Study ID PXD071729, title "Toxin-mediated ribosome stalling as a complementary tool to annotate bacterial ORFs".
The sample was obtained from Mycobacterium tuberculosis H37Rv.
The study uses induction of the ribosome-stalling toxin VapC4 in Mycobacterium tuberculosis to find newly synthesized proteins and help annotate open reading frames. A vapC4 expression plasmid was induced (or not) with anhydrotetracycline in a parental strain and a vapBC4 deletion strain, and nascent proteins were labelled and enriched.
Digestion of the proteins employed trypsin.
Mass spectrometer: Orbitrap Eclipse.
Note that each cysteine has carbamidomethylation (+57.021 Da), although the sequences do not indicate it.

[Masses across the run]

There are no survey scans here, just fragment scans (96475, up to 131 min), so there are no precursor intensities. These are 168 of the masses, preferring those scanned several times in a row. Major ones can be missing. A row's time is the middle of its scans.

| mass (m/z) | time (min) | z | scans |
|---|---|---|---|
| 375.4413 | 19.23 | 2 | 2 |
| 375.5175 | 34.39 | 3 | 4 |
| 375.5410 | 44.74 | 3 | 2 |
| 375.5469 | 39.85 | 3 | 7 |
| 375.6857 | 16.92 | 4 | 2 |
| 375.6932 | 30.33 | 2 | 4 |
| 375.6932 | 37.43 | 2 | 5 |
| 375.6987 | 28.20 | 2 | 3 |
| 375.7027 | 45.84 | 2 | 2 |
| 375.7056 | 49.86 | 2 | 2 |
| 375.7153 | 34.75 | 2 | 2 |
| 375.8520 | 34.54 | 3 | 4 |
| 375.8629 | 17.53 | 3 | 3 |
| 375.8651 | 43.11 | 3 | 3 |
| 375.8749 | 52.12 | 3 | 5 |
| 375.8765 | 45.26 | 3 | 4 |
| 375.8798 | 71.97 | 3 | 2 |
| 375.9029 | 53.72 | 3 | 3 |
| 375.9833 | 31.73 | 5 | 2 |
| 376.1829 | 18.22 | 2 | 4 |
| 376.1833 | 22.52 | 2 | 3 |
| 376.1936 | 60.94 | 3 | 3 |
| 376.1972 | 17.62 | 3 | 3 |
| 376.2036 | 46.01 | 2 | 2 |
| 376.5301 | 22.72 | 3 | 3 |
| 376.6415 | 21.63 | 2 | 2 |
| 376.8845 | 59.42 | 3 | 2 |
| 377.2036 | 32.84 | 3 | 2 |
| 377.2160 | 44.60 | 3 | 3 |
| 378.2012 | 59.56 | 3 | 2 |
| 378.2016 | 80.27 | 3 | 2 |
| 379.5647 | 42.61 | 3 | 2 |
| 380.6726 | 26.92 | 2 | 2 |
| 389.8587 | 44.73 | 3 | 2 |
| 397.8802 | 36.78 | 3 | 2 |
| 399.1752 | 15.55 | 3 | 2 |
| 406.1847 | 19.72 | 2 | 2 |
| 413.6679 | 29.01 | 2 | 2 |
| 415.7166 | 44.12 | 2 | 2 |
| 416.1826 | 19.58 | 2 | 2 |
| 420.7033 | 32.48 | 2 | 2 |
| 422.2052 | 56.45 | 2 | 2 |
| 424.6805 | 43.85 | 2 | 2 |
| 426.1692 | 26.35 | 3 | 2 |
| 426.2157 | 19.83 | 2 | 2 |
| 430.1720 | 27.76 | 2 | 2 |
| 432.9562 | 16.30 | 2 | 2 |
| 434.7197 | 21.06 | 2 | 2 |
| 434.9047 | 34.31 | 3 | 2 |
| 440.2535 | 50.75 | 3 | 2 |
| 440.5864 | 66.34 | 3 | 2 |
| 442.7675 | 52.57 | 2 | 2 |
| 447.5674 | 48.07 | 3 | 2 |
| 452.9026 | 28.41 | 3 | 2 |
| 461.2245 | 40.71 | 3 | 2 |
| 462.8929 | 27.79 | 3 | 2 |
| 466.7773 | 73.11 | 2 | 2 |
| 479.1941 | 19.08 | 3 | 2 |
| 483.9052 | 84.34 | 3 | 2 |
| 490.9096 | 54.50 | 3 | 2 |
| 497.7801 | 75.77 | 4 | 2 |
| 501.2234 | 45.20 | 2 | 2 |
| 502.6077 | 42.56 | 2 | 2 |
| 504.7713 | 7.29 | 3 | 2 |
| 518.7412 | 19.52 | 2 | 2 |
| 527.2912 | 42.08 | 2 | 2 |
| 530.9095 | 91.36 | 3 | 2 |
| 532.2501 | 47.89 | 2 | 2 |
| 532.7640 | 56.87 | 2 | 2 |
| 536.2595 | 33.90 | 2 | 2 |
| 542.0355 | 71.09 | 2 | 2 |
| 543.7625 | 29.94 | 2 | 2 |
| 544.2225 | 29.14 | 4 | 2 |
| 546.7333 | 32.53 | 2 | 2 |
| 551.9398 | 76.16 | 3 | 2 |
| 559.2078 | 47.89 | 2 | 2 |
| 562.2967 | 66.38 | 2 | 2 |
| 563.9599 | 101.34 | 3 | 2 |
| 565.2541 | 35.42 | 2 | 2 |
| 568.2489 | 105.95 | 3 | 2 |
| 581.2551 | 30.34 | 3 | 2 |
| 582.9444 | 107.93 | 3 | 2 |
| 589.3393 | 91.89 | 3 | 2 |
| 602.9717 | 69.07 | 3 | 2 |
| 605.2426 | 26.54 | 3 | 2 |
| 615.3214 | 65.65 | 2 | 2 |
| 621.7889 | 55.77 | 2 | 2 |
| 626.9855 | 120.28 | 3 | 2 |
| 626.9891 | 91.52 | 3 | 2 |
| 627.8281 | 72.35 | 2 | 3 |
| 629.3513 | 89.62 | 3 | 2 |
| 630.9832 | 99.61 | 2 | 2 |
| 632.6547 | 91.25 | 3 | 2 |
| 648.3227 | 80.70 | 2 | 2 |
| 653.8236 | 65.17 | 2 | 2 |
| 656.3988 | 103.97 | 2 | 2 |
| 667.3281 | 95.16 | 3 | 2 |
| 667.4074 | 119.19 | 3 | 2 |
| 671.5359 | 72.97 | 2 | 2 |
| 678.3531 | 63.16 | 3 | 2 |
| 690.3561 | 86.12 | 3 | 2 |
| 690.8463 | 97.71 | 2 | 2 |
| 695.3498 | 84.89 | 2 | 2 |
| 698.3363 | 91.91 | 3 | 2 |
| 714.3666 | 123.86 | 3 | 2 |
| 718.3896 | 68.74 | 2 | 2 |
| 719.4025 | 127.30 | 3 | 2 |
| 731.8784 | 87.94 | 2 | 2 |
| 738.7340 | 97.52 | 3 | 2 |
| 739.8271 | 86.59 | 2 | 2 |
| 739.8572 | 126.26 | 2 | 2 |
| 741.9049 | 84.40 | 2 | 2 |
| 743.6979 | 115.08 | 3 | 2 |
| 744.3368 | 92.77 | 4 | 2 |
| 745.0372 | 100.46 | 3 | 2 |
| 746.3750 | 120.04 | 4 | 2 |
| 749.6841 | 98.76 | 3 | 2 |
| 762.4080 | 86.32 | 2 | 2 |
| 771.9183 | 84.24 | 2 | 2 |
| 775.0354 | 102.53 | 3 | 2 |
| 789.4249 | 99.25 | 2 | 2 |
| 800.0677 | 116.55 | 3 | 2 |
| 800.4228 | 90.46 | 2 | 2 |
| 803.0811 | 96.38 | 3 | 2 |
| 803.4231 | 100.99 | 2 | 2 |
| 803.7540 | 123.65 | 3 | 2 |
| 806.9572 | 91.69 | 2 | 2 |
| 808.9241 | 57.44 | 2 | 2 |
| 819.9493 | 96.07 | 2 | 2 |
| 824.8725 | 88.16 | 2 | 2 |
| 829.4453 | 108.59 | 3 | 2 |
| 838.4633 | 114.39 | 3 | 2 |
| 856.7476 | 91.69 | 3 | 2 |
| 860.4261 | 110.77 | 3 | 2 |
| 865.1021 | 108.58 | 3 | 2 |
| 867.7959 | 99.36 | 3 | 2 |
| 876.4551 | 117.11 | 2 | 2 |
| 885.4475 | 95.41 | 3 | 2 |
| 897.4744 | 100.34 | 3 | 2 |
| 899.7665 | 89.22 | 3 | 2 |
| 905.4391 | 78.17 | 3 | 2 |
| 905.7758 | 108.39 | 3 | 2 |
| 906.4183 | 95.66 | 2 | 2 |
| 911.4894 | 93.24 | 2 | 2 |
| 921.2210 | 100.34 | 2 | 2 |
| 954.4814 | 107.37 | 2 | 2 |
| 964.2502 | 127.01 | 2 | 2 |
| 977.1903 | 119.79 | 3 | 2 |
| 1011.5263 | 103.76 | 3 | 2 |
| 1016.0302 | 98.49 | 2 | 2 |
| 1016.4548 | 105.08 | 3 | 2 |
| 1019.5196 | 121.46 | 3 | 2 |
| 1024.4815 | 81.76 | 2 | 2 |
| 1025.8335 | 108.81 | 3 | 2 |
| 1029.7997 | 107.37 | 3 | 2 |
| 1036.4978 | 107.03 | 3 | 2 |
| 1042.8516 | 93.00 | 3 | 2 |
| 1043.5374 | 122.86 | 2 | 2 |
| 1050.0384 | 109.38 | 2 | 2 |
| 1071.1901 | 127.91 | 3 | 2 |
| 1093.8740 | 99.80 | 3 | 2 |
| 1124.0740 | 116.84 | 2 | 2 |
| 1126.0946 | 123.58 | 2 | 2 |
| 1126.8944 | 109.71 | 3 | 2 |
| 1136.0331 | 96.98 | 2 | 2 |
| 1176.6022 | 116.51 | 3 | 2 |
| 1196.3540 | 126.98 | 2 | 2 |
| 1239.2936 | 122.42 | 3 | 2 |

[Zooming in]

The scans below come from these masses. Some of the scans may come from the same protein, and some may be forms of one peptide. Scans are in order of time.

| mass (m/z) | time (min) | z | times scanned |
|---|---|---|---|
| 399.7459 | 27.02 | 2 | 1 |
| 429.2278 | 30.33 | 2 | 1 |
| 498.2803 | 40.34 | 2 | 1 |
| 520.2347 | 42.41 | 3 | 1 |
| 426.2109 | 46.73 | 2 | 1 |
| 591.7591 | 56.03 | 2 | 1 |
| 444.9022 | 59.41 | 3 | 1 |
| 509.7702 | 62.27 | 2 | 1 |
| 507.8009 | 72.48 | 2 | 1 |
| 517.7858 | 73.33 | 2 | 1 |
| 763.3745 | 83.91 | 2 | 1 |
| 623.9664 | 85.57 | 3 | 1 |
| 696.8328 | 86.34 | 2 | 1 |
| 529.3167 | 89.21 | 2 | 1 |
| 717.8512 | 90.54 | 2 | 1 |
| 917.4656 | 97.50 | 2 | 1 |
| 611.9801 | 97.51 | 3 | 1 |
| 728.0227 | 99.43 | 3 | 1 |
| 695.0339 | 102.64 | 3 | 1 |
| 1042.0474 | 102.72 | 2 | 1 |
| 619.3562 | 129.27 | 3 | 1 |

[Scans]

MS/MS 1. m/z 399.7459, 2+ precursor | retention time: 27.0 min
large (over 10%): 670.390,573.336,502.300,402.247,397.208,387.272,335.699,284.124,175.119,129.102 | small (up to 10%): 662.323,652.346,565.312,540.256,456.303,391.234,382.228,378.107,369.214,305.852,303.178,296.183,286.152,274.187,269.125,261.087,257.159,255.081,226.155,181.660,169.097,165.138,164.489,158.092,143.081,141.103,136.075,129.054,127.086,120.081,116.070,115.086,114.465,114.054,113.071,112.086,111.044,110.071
ID: KPADLVR 99%
From: Mycobacterial cidal antitoxin MbcA (mbcA, P9WLP7)
Ions assigned: Imm-R-NH3 = 112.086, int PA-CO = 141.103, y1-NH3 = 158.092, int PA = 169.097, y1 = 175.119, b2 = 226.155, y2-NH3 = 257.159, y2 = 274.187, int PAD = 284.124, y6++ = 335.699, y3 = 387.272, p-NH3++ = 391.234, int PADL = 397.208, y4 = 502.300, y5 = 573.336, y6 = 670.390

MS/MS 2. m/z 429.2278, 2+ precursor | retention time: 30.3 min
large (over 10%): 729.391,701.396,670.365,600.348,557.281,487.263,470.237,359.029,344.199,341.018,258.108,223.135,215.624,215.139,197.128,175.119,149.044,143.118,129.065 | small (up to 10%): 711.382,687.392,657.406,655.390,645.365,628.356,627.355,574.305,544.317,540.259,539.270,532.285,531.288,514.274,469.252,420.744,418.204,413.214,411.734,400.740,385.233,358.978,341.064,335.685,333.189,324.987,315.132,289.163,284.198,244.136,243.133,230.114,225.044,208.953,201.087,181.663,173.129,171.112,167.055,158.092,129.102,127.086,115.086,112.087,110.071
ID: GAEIGPGTR 99%
From: Mannose-1-phosphate guanylyltransferase (manB, L7N6A5)
Ions assigned: Imm-R-NH3 = 112.087, b2 = 129.065, y1-NH3 = 158.092, y1 = 175.119, y4++ = 215.624, a3 = 230.114, y5++ = 244.136, b3 = 258.108, y3 = 333.189, y4-NH3 = 413.214, y5-H2O = 469.252, y5-NH3 = 470.237, y5 = 487.263, y6 = 600.348, y7-H2O = 711.382, y7 = 729.391

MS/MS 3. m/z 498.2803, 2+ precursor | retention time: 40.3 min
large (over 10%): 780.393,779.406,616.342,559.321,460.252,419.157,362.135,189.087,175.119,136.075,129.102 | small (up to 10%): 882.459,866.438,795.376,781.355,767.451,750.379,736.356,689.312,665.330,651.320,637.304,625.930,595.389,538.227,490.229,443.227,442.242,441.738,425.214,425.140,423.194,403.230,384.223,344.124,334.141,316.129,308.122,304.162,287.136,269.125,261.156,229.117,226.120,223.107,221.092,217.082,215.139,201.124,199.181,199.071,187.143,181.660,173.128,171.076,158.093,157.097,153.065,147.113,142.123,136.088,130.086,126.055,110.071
ID: IDGDHIVVK 90%
From: Mce-family protein Mce1C (mce1C, O07415)
Ions assigned: Imm-H = 110.071, y1-H2O = 129.102, y1-NH3 = 130.086, y1 = 147.113, a2 = 201.124, b2 = 229.117, y7++ = 384.223, y8++ = 441.738, b5 = 538.227, y5 = 595.389, b6 = 651.320, b7 = 750.379, y7 = 767.451, y8 = 882.459
Likely also present: ESYGVGVER [z=2] - y1 = 175.119, b2 = 217.082, y2 = 304.162, y3 = 403.230, y4 = 460.252, y5 = 559.321, y6 = 616.342, y7 = 779.406, y8 = 866.438

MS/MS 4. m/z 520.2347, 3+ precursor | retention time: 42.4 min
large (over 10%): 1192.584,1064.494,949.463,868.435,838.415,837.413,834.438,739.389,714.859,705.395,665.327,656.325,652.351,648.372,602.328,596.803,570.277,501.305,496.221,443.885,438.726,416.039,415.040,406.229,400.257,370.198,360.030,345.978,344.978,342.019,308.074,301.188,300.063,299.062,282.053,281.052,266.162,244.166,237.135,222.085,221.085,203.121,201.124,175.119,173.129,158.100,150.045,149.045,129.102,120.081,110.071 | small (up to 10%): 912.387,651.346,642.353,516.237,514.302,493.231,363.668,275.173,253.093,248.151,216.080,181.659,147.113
ID: CM(+15.99)IFDHHGAEVAR 90%
From: Glycerol kinase (glpK, P9WPK1)
Ions assigned: Imm-H = 110.071, Imm-F = 120.081, y1 = 175.119, b2 = 308.074, y7++ = 370.198, y8++ = 438.726, y6 = 602.328, y7 = 739.389

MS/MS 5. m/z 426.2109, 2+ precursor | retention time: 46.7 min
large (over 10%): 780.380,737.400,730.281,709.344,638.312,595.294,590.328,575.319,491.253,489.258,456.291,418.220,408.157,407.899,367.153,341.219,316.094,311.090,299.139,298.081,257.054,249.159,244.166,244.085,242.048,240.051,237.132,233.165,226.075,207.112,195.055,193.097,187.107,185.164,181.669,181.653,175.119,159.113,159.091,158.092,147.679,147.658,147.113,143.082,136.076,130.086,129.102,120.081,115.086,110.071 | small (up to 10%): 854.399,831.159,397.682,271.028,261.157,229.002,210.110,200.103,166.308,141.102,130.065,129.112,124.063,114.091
ID: AAGYAGWR 99%
From: Glycerol kinase (glpK, P9WPK1)
Ions assigned: a2 = 115.086, Imm-Y = 136.076, b2 = 143.082, y1-NH3 = 158.092, Imm-W = 159.091, y1 = 175.119, b3 = 200.103, y3 = 418.220, y4 = 489.258, y6 = 709.344, y7 = 780.380

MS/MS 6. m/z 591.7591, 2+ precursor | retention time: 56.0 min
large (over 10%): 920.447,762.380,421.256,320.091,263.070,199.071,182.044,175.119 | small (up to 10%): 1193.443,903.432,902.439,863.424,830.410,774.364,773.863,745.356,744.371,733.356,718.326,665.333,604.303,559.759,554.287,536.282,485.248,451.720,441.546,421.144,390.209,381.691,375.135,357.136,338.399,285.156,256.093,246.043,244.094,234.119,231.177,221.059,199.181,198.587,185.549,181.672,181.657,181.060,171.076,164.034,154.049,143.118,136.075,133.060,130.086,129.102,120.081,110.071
ID: DM(+15.99)GTPEDFVR 99%
From: Mannose-1-phosphate guanylyltransferase (manB, L7N6A5)
Ions assigned: Imm-F = 120.081, y1 = 175.119, b2-CH4SO = 199.071, b3-CH4SO = 256.093, b2 = 263.070, b3 = 320.091, y6++ = 381.691, b4 = 421.144, y3 = 421.256, y8-H2O++ = 451.720, y4 = 536.282, p-CH4SO++ = 559.759, y5 = 665.333, y6-H2O = 744.371, y6-NH3 = 745.356, y6 = 762.380, y7 = 863.424, y8-H2O = 902.439, y8 = 920.447

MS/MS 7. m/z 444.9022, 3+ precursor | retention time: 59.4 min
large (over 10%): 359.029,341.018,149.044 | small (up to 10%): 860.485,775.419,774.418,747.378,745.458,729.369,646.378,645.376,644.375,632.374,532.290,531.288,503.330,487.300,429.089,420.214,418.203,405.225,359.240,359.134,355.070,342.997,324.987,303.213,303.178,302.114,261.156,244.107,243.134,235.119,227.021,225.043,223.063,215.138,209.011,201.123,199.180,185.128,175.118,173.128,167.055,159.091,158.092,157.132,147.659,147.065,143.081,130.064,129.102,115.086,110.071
ID: AASGWDIETVKR 90%
From: Mce-family protein Mce1C (mce1C, O07415)
Ions assigned: a2 = 115.086, b2 = 143.081, y1-NH3 = 158.092, Imm-W = 159.091, y1 = 175.118, y2 = 303.213, y4 = 503.330, y5 = 632.374, y6 = 745.458, y7 = 860.485
Likely also present: HPAVIDGGVQALR [z=3] - b2 = 235.119, y3 = 359.240, b4 = 405.225, y4 = 487.300, b8 = 747.378

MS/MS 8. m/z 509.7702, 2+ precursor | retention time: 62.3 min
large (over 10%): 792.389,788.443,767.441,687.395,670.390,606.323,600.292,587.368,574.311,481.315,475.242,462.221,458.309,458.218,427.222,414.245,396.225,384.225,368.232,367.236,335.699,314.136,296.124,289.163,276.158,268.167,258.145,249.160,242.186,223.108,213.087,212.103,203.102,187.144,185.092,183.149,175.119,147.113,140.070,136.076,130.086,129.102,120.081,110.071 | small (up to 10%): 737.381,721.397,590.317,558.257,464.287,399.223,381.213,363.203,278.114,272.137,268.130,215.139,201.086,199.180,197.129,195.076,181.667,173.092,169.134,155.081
ID: ETTLVWNR 99%
From: Glycerol kinase (glpK, P9WPK1)
Ions assigned: y1 = 175.119, a2 = 203.102, b2-H2O = 213.087, y2-NH3 = 272.137, y2 = 289.163, b3-H2O = 314.136, b4-H2O = 427.222, y3-NH3 = 458.218, y3 = 475.242, y4 = 574.311, y5 = 687.395, y6 = 788.443

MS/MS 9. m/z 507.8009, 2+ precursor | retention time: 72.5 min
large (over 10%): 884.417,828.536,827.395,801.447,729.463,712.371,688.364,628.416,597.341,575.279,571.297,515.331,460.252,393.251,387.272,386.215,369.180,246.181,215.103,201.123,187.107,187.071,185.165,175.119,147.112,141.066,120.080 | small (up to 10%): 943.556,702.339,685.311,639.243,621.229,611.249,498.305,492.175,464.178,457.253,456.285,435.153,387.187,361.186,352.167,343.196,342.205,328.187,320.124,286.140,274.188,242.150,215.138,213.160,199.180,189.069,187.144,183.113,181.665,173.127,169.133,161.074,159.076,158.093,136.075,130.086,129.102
ID: ADVTLQLVR 99%
From: Mannose-1-phosphate guanylyltransferase (manB, L7N6A5)
Ions assigned: y1-NH3 = 158.093, a2 = 159.076, y1 = 175.119, b2 = 187.071, y2 = 274.188, b3 = 286.140, int TLQ = 343.196, b4-H2O = 369.180, b4 = 387.187, y3 = 387.272, int TLQL = 456.285, y4-NH3 = 498.305, y4 = 515.331, y5 = 628.416, y6 = 729.463, y7 = 828.536, y8 = 943.556
Likely also present: MGDDGFFVK [z=2] - y1 = 147.112, b2 = 189.069, y2 = 246.181, y3 = 393.251, y5 = 597.341, y6 = 712.371, y7 = 827.395, y8 = 884.417

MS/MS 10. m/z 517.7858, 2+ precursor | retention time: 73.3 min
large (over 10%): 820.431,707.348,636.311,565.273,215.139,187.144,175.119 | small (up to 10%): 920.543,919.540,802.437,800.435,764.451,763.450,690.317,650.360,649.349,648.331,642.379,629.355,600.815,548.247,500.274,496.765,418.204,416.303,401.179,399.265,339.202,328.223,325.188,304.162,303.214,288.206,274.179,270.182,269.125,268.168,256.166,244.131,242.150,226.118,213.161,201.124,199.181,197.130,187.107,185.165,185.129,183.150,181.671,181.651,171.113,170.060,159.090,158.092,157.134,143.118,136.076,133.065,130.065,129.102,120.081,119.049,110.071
ID: TLIAAFNER 99%
From: Mce-family protein Mce1C (mce1C, O07415)
Ions assigned: Imm-F = 120.081, int IA-CO = 157.134, y1-NH3 = 158.092, y1 = 175.119, int IA = 185.129, a2 = 187.144, b2-H2O = 197.130, b2 = 215.139, int IAA = 256.166, y2 = 304.162, b3 = 328.223, b4 = 399.265, y3-NH3 = 401.179, y3 = 418.204, y4-NH3 = 548.247, y4 = 565.273, y5 = 636.311, y6-NH3 = 690.317, y6 = 707.348, y7 = 820.431

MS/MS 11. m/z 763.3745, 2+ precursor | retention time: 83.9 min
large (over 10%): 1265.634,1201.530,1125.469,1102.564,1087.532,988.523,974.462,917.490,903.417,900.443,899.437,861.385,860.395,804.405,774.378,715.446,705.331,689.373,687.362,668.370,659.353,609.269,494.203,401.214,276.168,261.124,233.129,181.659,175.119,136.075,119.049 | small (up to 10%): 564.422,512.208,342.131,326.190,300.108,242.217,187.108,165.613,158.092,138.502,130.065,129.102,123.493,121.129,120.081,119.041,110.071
ID: PYYNAIVWQDTR 99%
From: Glycerol kinase (glpK, P9WPK1)
Ions assigned: Imm-Y = 136.075, y1-NH3 = 158.092, y1 = 175.119, a2 = 233.129, b2 = 261.124, y2 = 276.168, b5 = 609.269, y5 = 705.331, y6 = 804.405, y7 = 917.490, y8 = 988.523, y9 = 1102.564, y10 = 1265.634

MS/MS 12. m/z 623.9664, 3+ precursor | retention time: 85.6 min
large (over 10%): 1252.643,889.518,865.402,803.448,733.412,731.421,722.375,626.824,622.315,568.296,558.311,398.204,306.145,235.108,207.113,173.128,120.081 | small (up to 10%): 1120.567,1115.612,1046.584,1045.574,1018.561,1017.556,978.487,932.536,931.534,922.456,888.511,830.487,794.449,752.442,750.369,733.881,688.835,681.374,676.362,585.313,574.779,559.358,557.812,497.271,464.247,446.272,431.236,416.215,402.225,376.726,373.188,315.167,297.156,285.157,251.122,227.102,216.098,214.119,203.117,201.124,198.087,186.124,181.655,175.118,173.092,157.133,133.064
ID: AESSDFIAAIDQGTTSTR 90%
From: Glycerol kinase (glpK, P9WPK1)
Ions assigned: Imm-F = 120.081, a2 = 173.092, y1 = 175.118, y4 = 464.247, y6 = 622.315, y7 = 750.369, y8 = 865.402, y9 = 978.487, y11 = 1120.567
Likely also present: SLNTVPFQIAR [z=2] - b2 = 201.124, b3 = 315.167, b4 = 416.215, y6 = 731.421, y7 = 830.487, y8 = 931.534, y9 = 1045.574

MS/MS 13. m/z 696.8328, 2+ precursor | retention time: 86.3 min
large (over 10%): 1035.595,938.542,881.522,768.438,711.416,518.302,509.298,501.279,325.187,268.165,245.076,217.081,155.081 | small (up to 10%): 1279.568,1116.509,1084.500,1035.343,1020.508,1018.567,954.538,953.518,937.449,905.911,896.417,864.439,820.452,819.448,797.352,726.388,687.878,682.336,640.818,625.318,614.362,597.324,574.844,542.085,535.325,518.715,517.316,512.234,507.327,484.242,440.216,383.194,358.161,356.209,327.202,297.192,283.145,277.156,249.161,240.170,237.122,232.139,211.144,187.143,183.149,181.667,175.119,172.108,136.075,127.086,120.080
ID: IYGYVDASYWR 90%
From: Mannose-1-phosphate guanylyltransferase (manB, L7N6A5)
Ions assigned: Imm-Y = 136.075, y1 = 175.119, a2 = 249.161, b2 = 277.156, y5 = 682.336, y6 = 797.352, y7 = 896.417, y9 = 1116.509, y10 = 1279.568
Likely also present: DELPGLGPLPATGR [z=2] - y2 = 232.139, b2 = 245.076, b3 = 358.161, y5 = 501.279, b5 = 512.234, y6 = 614.362, b6 = 625.318, y7 = 711.416, y8 = 768.438, y9 = 881.522, y10 = 938.542, y11 = 1035.595

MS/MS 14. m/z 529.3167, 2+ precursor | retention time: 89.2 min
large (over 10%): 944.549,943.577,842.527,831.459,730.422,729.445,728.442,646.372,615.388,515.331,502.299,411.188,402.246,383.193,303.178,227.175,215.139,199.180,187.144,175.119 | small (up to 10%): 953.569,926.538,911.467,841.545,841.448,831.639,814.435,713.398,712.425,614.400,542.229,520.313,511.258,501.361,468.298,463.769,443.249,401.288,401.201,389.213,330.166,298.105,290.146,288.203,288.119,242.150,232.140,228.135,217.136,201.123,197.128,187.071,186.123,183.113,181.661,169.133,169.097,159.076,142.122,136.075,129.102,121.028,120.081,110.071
ID: ILTDLLVDR 99%
From: Mce-family protein Mce1C (mce1C, O07415)
Ions assigned: y1 = 175.119, int LT-CO = 187.144, int LT-H2O = 197.128, a2 = 199.180, int LT = 215.139, b2 = 227.175, y2 = 290.146, int LTD = 330.166, y3 = 389.213, b4 = 443.249, y8-H2O++ = 463.769, y4 = 502.299, p-H2O++ = 520.313, y5 = 615.388, y6 = 730.422, y7-NH3 = 814.435, y7 = 831.459, y8-H2O = 926.538, y8 = 944.549

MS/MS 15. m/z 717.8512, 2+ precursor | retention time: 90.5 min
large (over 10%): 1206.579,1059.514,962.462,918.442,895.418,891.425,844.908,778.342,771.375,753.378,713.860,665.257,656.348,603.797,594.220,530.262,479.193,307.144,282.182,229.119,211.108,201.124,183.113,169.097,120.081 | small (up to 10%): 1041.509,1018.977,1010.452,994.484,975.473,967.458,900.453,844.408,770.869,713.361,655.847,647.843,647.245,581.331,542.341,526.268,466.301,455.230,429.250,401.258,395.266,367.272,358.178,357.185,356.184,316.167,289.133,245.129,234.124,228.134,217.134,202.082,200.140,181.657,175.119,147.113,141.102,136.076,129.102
ID: EVFPALLADGDCK 99%
From: Mannose-1-phosphate guanylyltransferase (manB, L7N6A5)
Ions assigned: Imm-F = 120.081, y1-H2O = 129.102, int PA-CO = 141.102, y1 = 147.113, int PA = 169.097, a2 = 201.124, b2-H2O = 211.108, int FP-CO = 217.134, b2 = 229.119, int FP = 245.129, int PAL = 282.182, y2-H2O = 289.133, y2 = 307.144, int FPA = 316.167, b3-H2O = 358.178, int PALL = 395.266, int FPAL = 429.250, b4-H2O = 455.230, int PALLA = 466.301, y4 = 479.193, b5-H2O = 526.268, y10++ = 530.262, int PALLAD = 581.331, y5 = 594.220, y11++ = 603.797, y6-H2O = 647.245, y6 = 665.257, y7 = 778.342, y8 = 891.425, y9 = 962.462, y10-H2O = 1041.509, y10 = 1059.514, y11 = 1206.579

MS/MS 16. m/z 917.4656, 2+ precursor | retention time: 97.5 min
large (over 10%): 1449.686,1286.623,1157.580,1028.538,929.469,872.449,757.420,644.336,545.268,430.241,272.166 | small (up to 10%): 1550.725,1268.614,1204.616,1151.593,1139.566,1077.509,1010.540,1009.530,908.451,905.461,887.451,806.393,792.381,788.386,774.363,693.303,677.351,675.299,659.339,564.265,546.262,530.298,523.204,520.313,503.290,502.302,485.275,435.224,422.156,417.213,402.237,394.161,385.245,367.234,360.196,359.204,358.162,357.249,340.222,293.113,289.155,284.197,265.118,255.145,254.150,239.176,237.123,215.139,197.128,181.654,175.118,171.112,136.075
ID: LGLTYEEVGDIVDASPR 99%
From: Mycobacterial cidal antitoxin MbcA (mbcA, P9WLP7)
Ions assigned: Imm-Y = 136.075, b2 = 171.112, y1 = 175.118, int LT-H2O = 197.128, int LT = 215.139, int TY-CO = 237.123, y2-NH3 = 255.145, int TY = 265.118, b3 = 284.197, int YE = 293.113, a4 = 357.249, int EEV = 358.162, y3 = 359.204, b4-H2O = 367.234, b4 = 385.245, int TYE = 394.161, int YEE = 422.156, y4 = 430.241, int GLTY = 435.224, int TYEE = 523.204, b5-H2O = 530.298, y5 = 545.268, y6 = 644.336, b6-H2O = 659.339, b6 = 677.351, y7 = 757.420, b7-H2O = 788.386, b7 = 806.393, y8 = 872.449, b8-H2O = 887.451, b8 = 905.461, y9 = 929.469, y10 = 1028.538, b10 = 1077.509, y11-H2O = 1139.566, y11 = 1157.580, y12-H2O = 1268.614, y12 = 1286.623, y13 = 1449.686, y14 = 1550.725

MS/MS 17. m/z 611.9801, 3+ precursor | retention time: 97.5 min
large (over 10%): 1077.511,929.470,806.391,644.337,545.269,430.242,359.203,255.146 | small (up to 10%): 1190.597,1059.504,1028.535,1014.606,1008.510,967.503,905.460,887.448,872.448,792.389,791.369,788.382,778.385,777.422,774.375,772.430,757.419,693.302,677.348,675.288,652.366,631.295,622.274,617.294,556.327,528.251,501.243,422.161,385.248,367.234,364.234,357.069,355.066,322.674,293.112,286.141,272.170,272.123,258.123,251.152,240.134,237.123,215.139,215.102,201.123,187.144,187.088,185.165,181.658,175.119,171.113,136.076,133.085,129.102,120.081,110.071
The same neutral mass as scan 16, in a different charge state and at about the same time. Recurring here: scan 16's y3, y4, y5, y6, y7, y8, y9 and y10.
ID: LGLTYEEVGDIVDASPR 99%
From: Mycobacterial cidal antitoxin MbcA (mbcA, P9WLP7)
Ions assigned: Imm-Y = 136.076, b2 = 171.113, y1 = 175.119, int LT-CO = 187.144, int VD = 215.102, int LT = 215.139, y2-NH3 = 255.146, int VGD = 272.123, y2 = 272.170, int EVG = 286.141, int YE = 293.112, y6++ = 322.674, y3 = 359.203, b4-H2O = 367.234, b4 = 385.248, y4 = 430.242, y5 = 545.269, y6 = 644.337, b6 = 677.348, y7 = 757.419, b7-H2O = 788.382, b7 = 806.391, y8 = 872.448, b8-H2O = 887.448, b8 = 905.460, y9 = 929.470, y10 = 1028.535, b10-H2O = 1059.504, b10 = 1077.511, b11 = 1190.597

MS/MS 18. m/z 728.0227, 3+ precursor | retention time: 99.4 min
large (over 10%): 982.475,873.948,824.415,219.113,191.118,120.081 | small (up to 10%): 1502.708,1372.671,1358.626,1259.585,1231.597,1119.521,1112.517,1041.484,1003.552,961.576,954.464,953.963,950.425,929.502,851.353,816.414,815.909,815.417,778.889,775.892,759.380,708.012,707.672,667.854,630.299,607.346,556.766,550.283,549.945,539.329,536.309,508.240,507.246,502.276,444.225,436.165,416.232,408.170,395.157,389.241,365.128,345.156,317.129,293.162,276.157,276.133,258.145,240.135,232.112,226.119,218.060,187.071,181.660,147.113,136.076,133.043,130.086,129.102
ID: AFGCVPTDEEDRVVAFLEK 99%
From: Mannose-1-phosphate guanylyltransferase (manB, L7N6A5)
Ions assigned: Imm-F = 120.081, y1-H2O = 129.102, y1-NH3 = 130.086, Imm-C(cam) = 133.043, y1 = 147.113, a2 = 191.118, int GC = 218.060, b2 = 219.113, y2-H2O = 258.145, b3 = 276.133, y2 = 276.157, int GCV = 317.129, int FGC = 365.128, y3 = 389.241, a4 = 408.170, b4 = 436.165, y4 = 536.309, y5 = 607.346, y11++ = 667.854, y13++ = 775.892, y14-H2O++ = 815.417, y14-NH3++ = 815.909, y14-NH3++ isotope = 816.414, y14++ = 824.415, y15++ = 873.948, b17++ = 953.963, b17++ isotope = 954.464, y8 = 961.576, y17++ = 982.475

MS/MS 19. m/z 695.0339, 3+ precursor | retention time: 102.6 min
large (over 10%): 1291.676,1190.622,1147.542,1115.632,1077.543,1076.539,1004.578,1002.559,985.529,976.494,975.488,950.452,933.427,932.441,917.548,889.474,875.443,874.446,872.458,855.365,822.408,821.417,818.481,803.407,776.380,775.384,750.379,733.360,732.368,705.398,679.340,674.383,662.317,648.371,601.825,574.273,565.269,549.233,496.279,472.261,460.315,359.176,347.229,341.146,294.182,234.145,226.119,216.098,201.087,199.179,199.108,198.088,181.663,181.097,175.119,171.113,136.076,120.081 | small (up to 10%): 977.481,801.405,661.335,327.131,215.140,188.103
ID: NTYGTGNFLLLNTGETIVR 90%
From: Glycerol kinase (glpK, P9WPK1)
Ions assigned: Imm-F = 120.081, Imm-Y = 136.076, y1 = 175.119, a2 = 188.103, b2-H2O = 198.088, b2 = 216.098, y6 = 674.383, b8 = 855.365, y8 = 889.474, y9-NH3 = 985.529, y9 = 1002.559, y10 = 1115.632
Likely also present: QPPQDLAAEQSVLGGMLLSK [z=3] - b2 = 226.119, y2 = 234.145, y3 = 347.229, y4 = 460.315, y6 = 648.371, b6 = 679.340, y7 = 705.398, b7 = 750.379, y8 = 818.481, b8 = 821.417, y9 = 917.548, b9 = 950.452, y10 = 1004.578

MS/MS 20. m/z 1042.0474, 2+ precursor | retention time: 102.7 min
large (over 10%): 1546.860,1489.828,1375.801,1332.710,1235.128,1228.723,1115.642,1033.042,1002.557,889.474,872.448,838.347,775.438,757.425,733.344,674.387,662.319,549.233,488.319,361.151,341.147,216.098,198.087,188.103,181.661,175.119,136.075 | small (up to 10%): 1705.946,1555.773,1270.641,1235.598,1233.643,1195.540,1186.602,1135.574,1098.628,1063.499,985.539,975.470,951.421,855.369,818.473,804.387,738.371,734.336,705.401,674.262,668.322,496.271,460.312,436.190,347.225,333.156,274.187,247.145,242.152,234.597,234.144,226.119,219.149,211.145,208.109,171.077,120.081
Same neutral mass as scan 19, in a different charge state and at about the same time. The peaks in common include that scan's b2, b8, y1, y6, y8, y9 and y10.
ID: NTYGTGNFLLLNTGETIVR 99%
From: Glycerol kinase (glpK, P9WPK1)
Ions assigned: Imm-F = 120.081, Imm-Y = 136.075, y1 = 175.119, a2 = 188.103, b2-H2O = 198.087, b2 = 216.098, y2 = 274.187, b3-H2O = 361.151, y4 = 488.319, y6 = 674.387, y7-H2O = 757.425, y7 = 775.438, b8-NH3 = 838.347, b8 = 855.369, y8-NH3 = 872.448, y8 = 889.474, b9-NH3 = 951.421, y9-NH3 = 985.539, y9 = 1002.557, p-H2O++ = 1033.042, y10-NH3 = 1098.628, y10 = 1115.642, y11 = 1228.723, y12 = 1375.801, y13 = 1489.828, y14 = 1546.860

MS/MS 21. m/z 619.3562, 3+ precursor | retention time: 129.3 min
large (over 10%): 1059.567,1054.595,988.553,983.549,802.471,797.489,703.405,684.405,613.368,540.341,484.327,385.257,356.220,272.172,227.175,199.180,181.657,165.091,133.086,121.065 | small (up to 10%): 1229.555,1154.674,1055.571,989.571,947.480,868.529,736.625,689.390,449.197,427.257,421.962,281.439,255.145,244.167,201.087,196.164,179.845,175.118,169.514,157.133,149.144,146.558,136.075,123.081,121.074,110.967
ID: LIELAYVADALAEVLPR 99%
From: Mycobacterial cidal antitoxin MbcA (mbcA, P9WLP7)
Ions assigned: Imm-Y = 136.075, y1 = 175.118, a2 = 199.180, int AE = 201.087, b2 = 227.175, y2-NH3 = 255.145, y2 = 272.172, b3 = 356.220, y3 = 385.257, int IELA = 427.257, y4 = 484.327, b5 = 540.341, y5 = 613.368, y6 = 684.405, b6 = 703.405, y7 = 797.489, b7 = 802.471, y8 = 868.529, y9 = 983.549, b9 = 988.553, y10 = 1054.595, b10 = 1059.567

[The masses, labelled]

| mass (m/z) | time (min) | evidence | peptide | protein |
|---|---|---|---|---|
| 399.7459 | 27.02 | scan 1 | KPADLVR | mbcA |
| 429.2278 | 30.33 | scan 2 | GAEIGPGTR | manB |
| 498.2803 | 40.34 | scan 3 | IDGDHIVVK | mce1C |
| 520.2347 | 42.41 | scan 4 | CM(+15.99)IFDHHGAEVAR | glpK |
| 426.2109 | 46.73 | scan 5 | AAGYAGWR | glpK |
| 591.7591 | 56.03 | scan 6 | DM(+15.99)GTPEDFVR | manB |
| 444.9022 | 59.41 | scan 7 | AASGWDIETVKR | mce1C |
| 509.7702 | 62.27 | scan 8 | ETTLVWNR | glpK |
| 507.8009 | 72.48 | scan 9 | ADVTLQLVR | manB |
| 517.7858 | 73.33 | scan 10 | TLIAAFNER | mce1C |
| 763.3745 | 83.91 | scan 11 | PYYNAIVWQDTR | glpK |
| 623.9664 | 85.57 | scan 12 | AESSDFIAAIDQGTTSTR | glpK |
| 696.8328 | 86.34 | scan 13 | IYGYVDASYWR | manB |
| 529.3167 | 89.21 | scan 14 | ILTDLLVDR | mce1C |
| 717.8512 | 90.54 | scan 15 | EVFPALLADGDCK | manB |
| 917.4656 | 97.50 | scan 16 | LGLTYEEVGDIVDASPR | mbcA |
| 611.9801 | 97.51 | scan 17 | LGLTYEEVGDIVDASPR | mbcA |
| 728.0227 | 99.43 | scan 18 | AFGCVPTDEEDRVVAFLEK | manB |
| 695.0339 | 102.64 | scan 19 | NTYGTGNFLLLNTGETIVR | glpK |
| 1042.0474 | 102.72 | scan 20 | NTYGTGNFLLLNTGETIVR | glpK |
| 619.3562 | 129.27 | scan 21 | LIELAYVADALAEVLPR | mbcA |

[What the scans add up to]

- Scans 1, 16, 17 and 21: 3 peptides of Mycobacterial cidal antitoxin MbcA (mbcA, P9WLP7). These scans cover residues 17-33, 53-69 and 87-93 of its 113 residues.
- Scans 2, 6, 9, 13, 15 and 18: 6 peptides of Mannose-1-phosphate guanylyltransferase (manB, L7N6A5). These scans cover residues 131-139, 145-163, 198-231 and 276-284 of its 359 residues.
- Scans 3, 7, 10 and 14: 4 peptides of Mce-family protein Mce1C (mce1C, O07415). These scans cover residues 73-81, 145-156, 223-231 and 268-276 of its 515 residues.
- Scans 4, 5, 8, 11, 12, 19 and 20: 6 peptides of Glycerol kinase (glpK, P9WPK1). These scans cover residues 11-41, 95-102, 107-118, 279-297 and 497-504 of its 517 residues.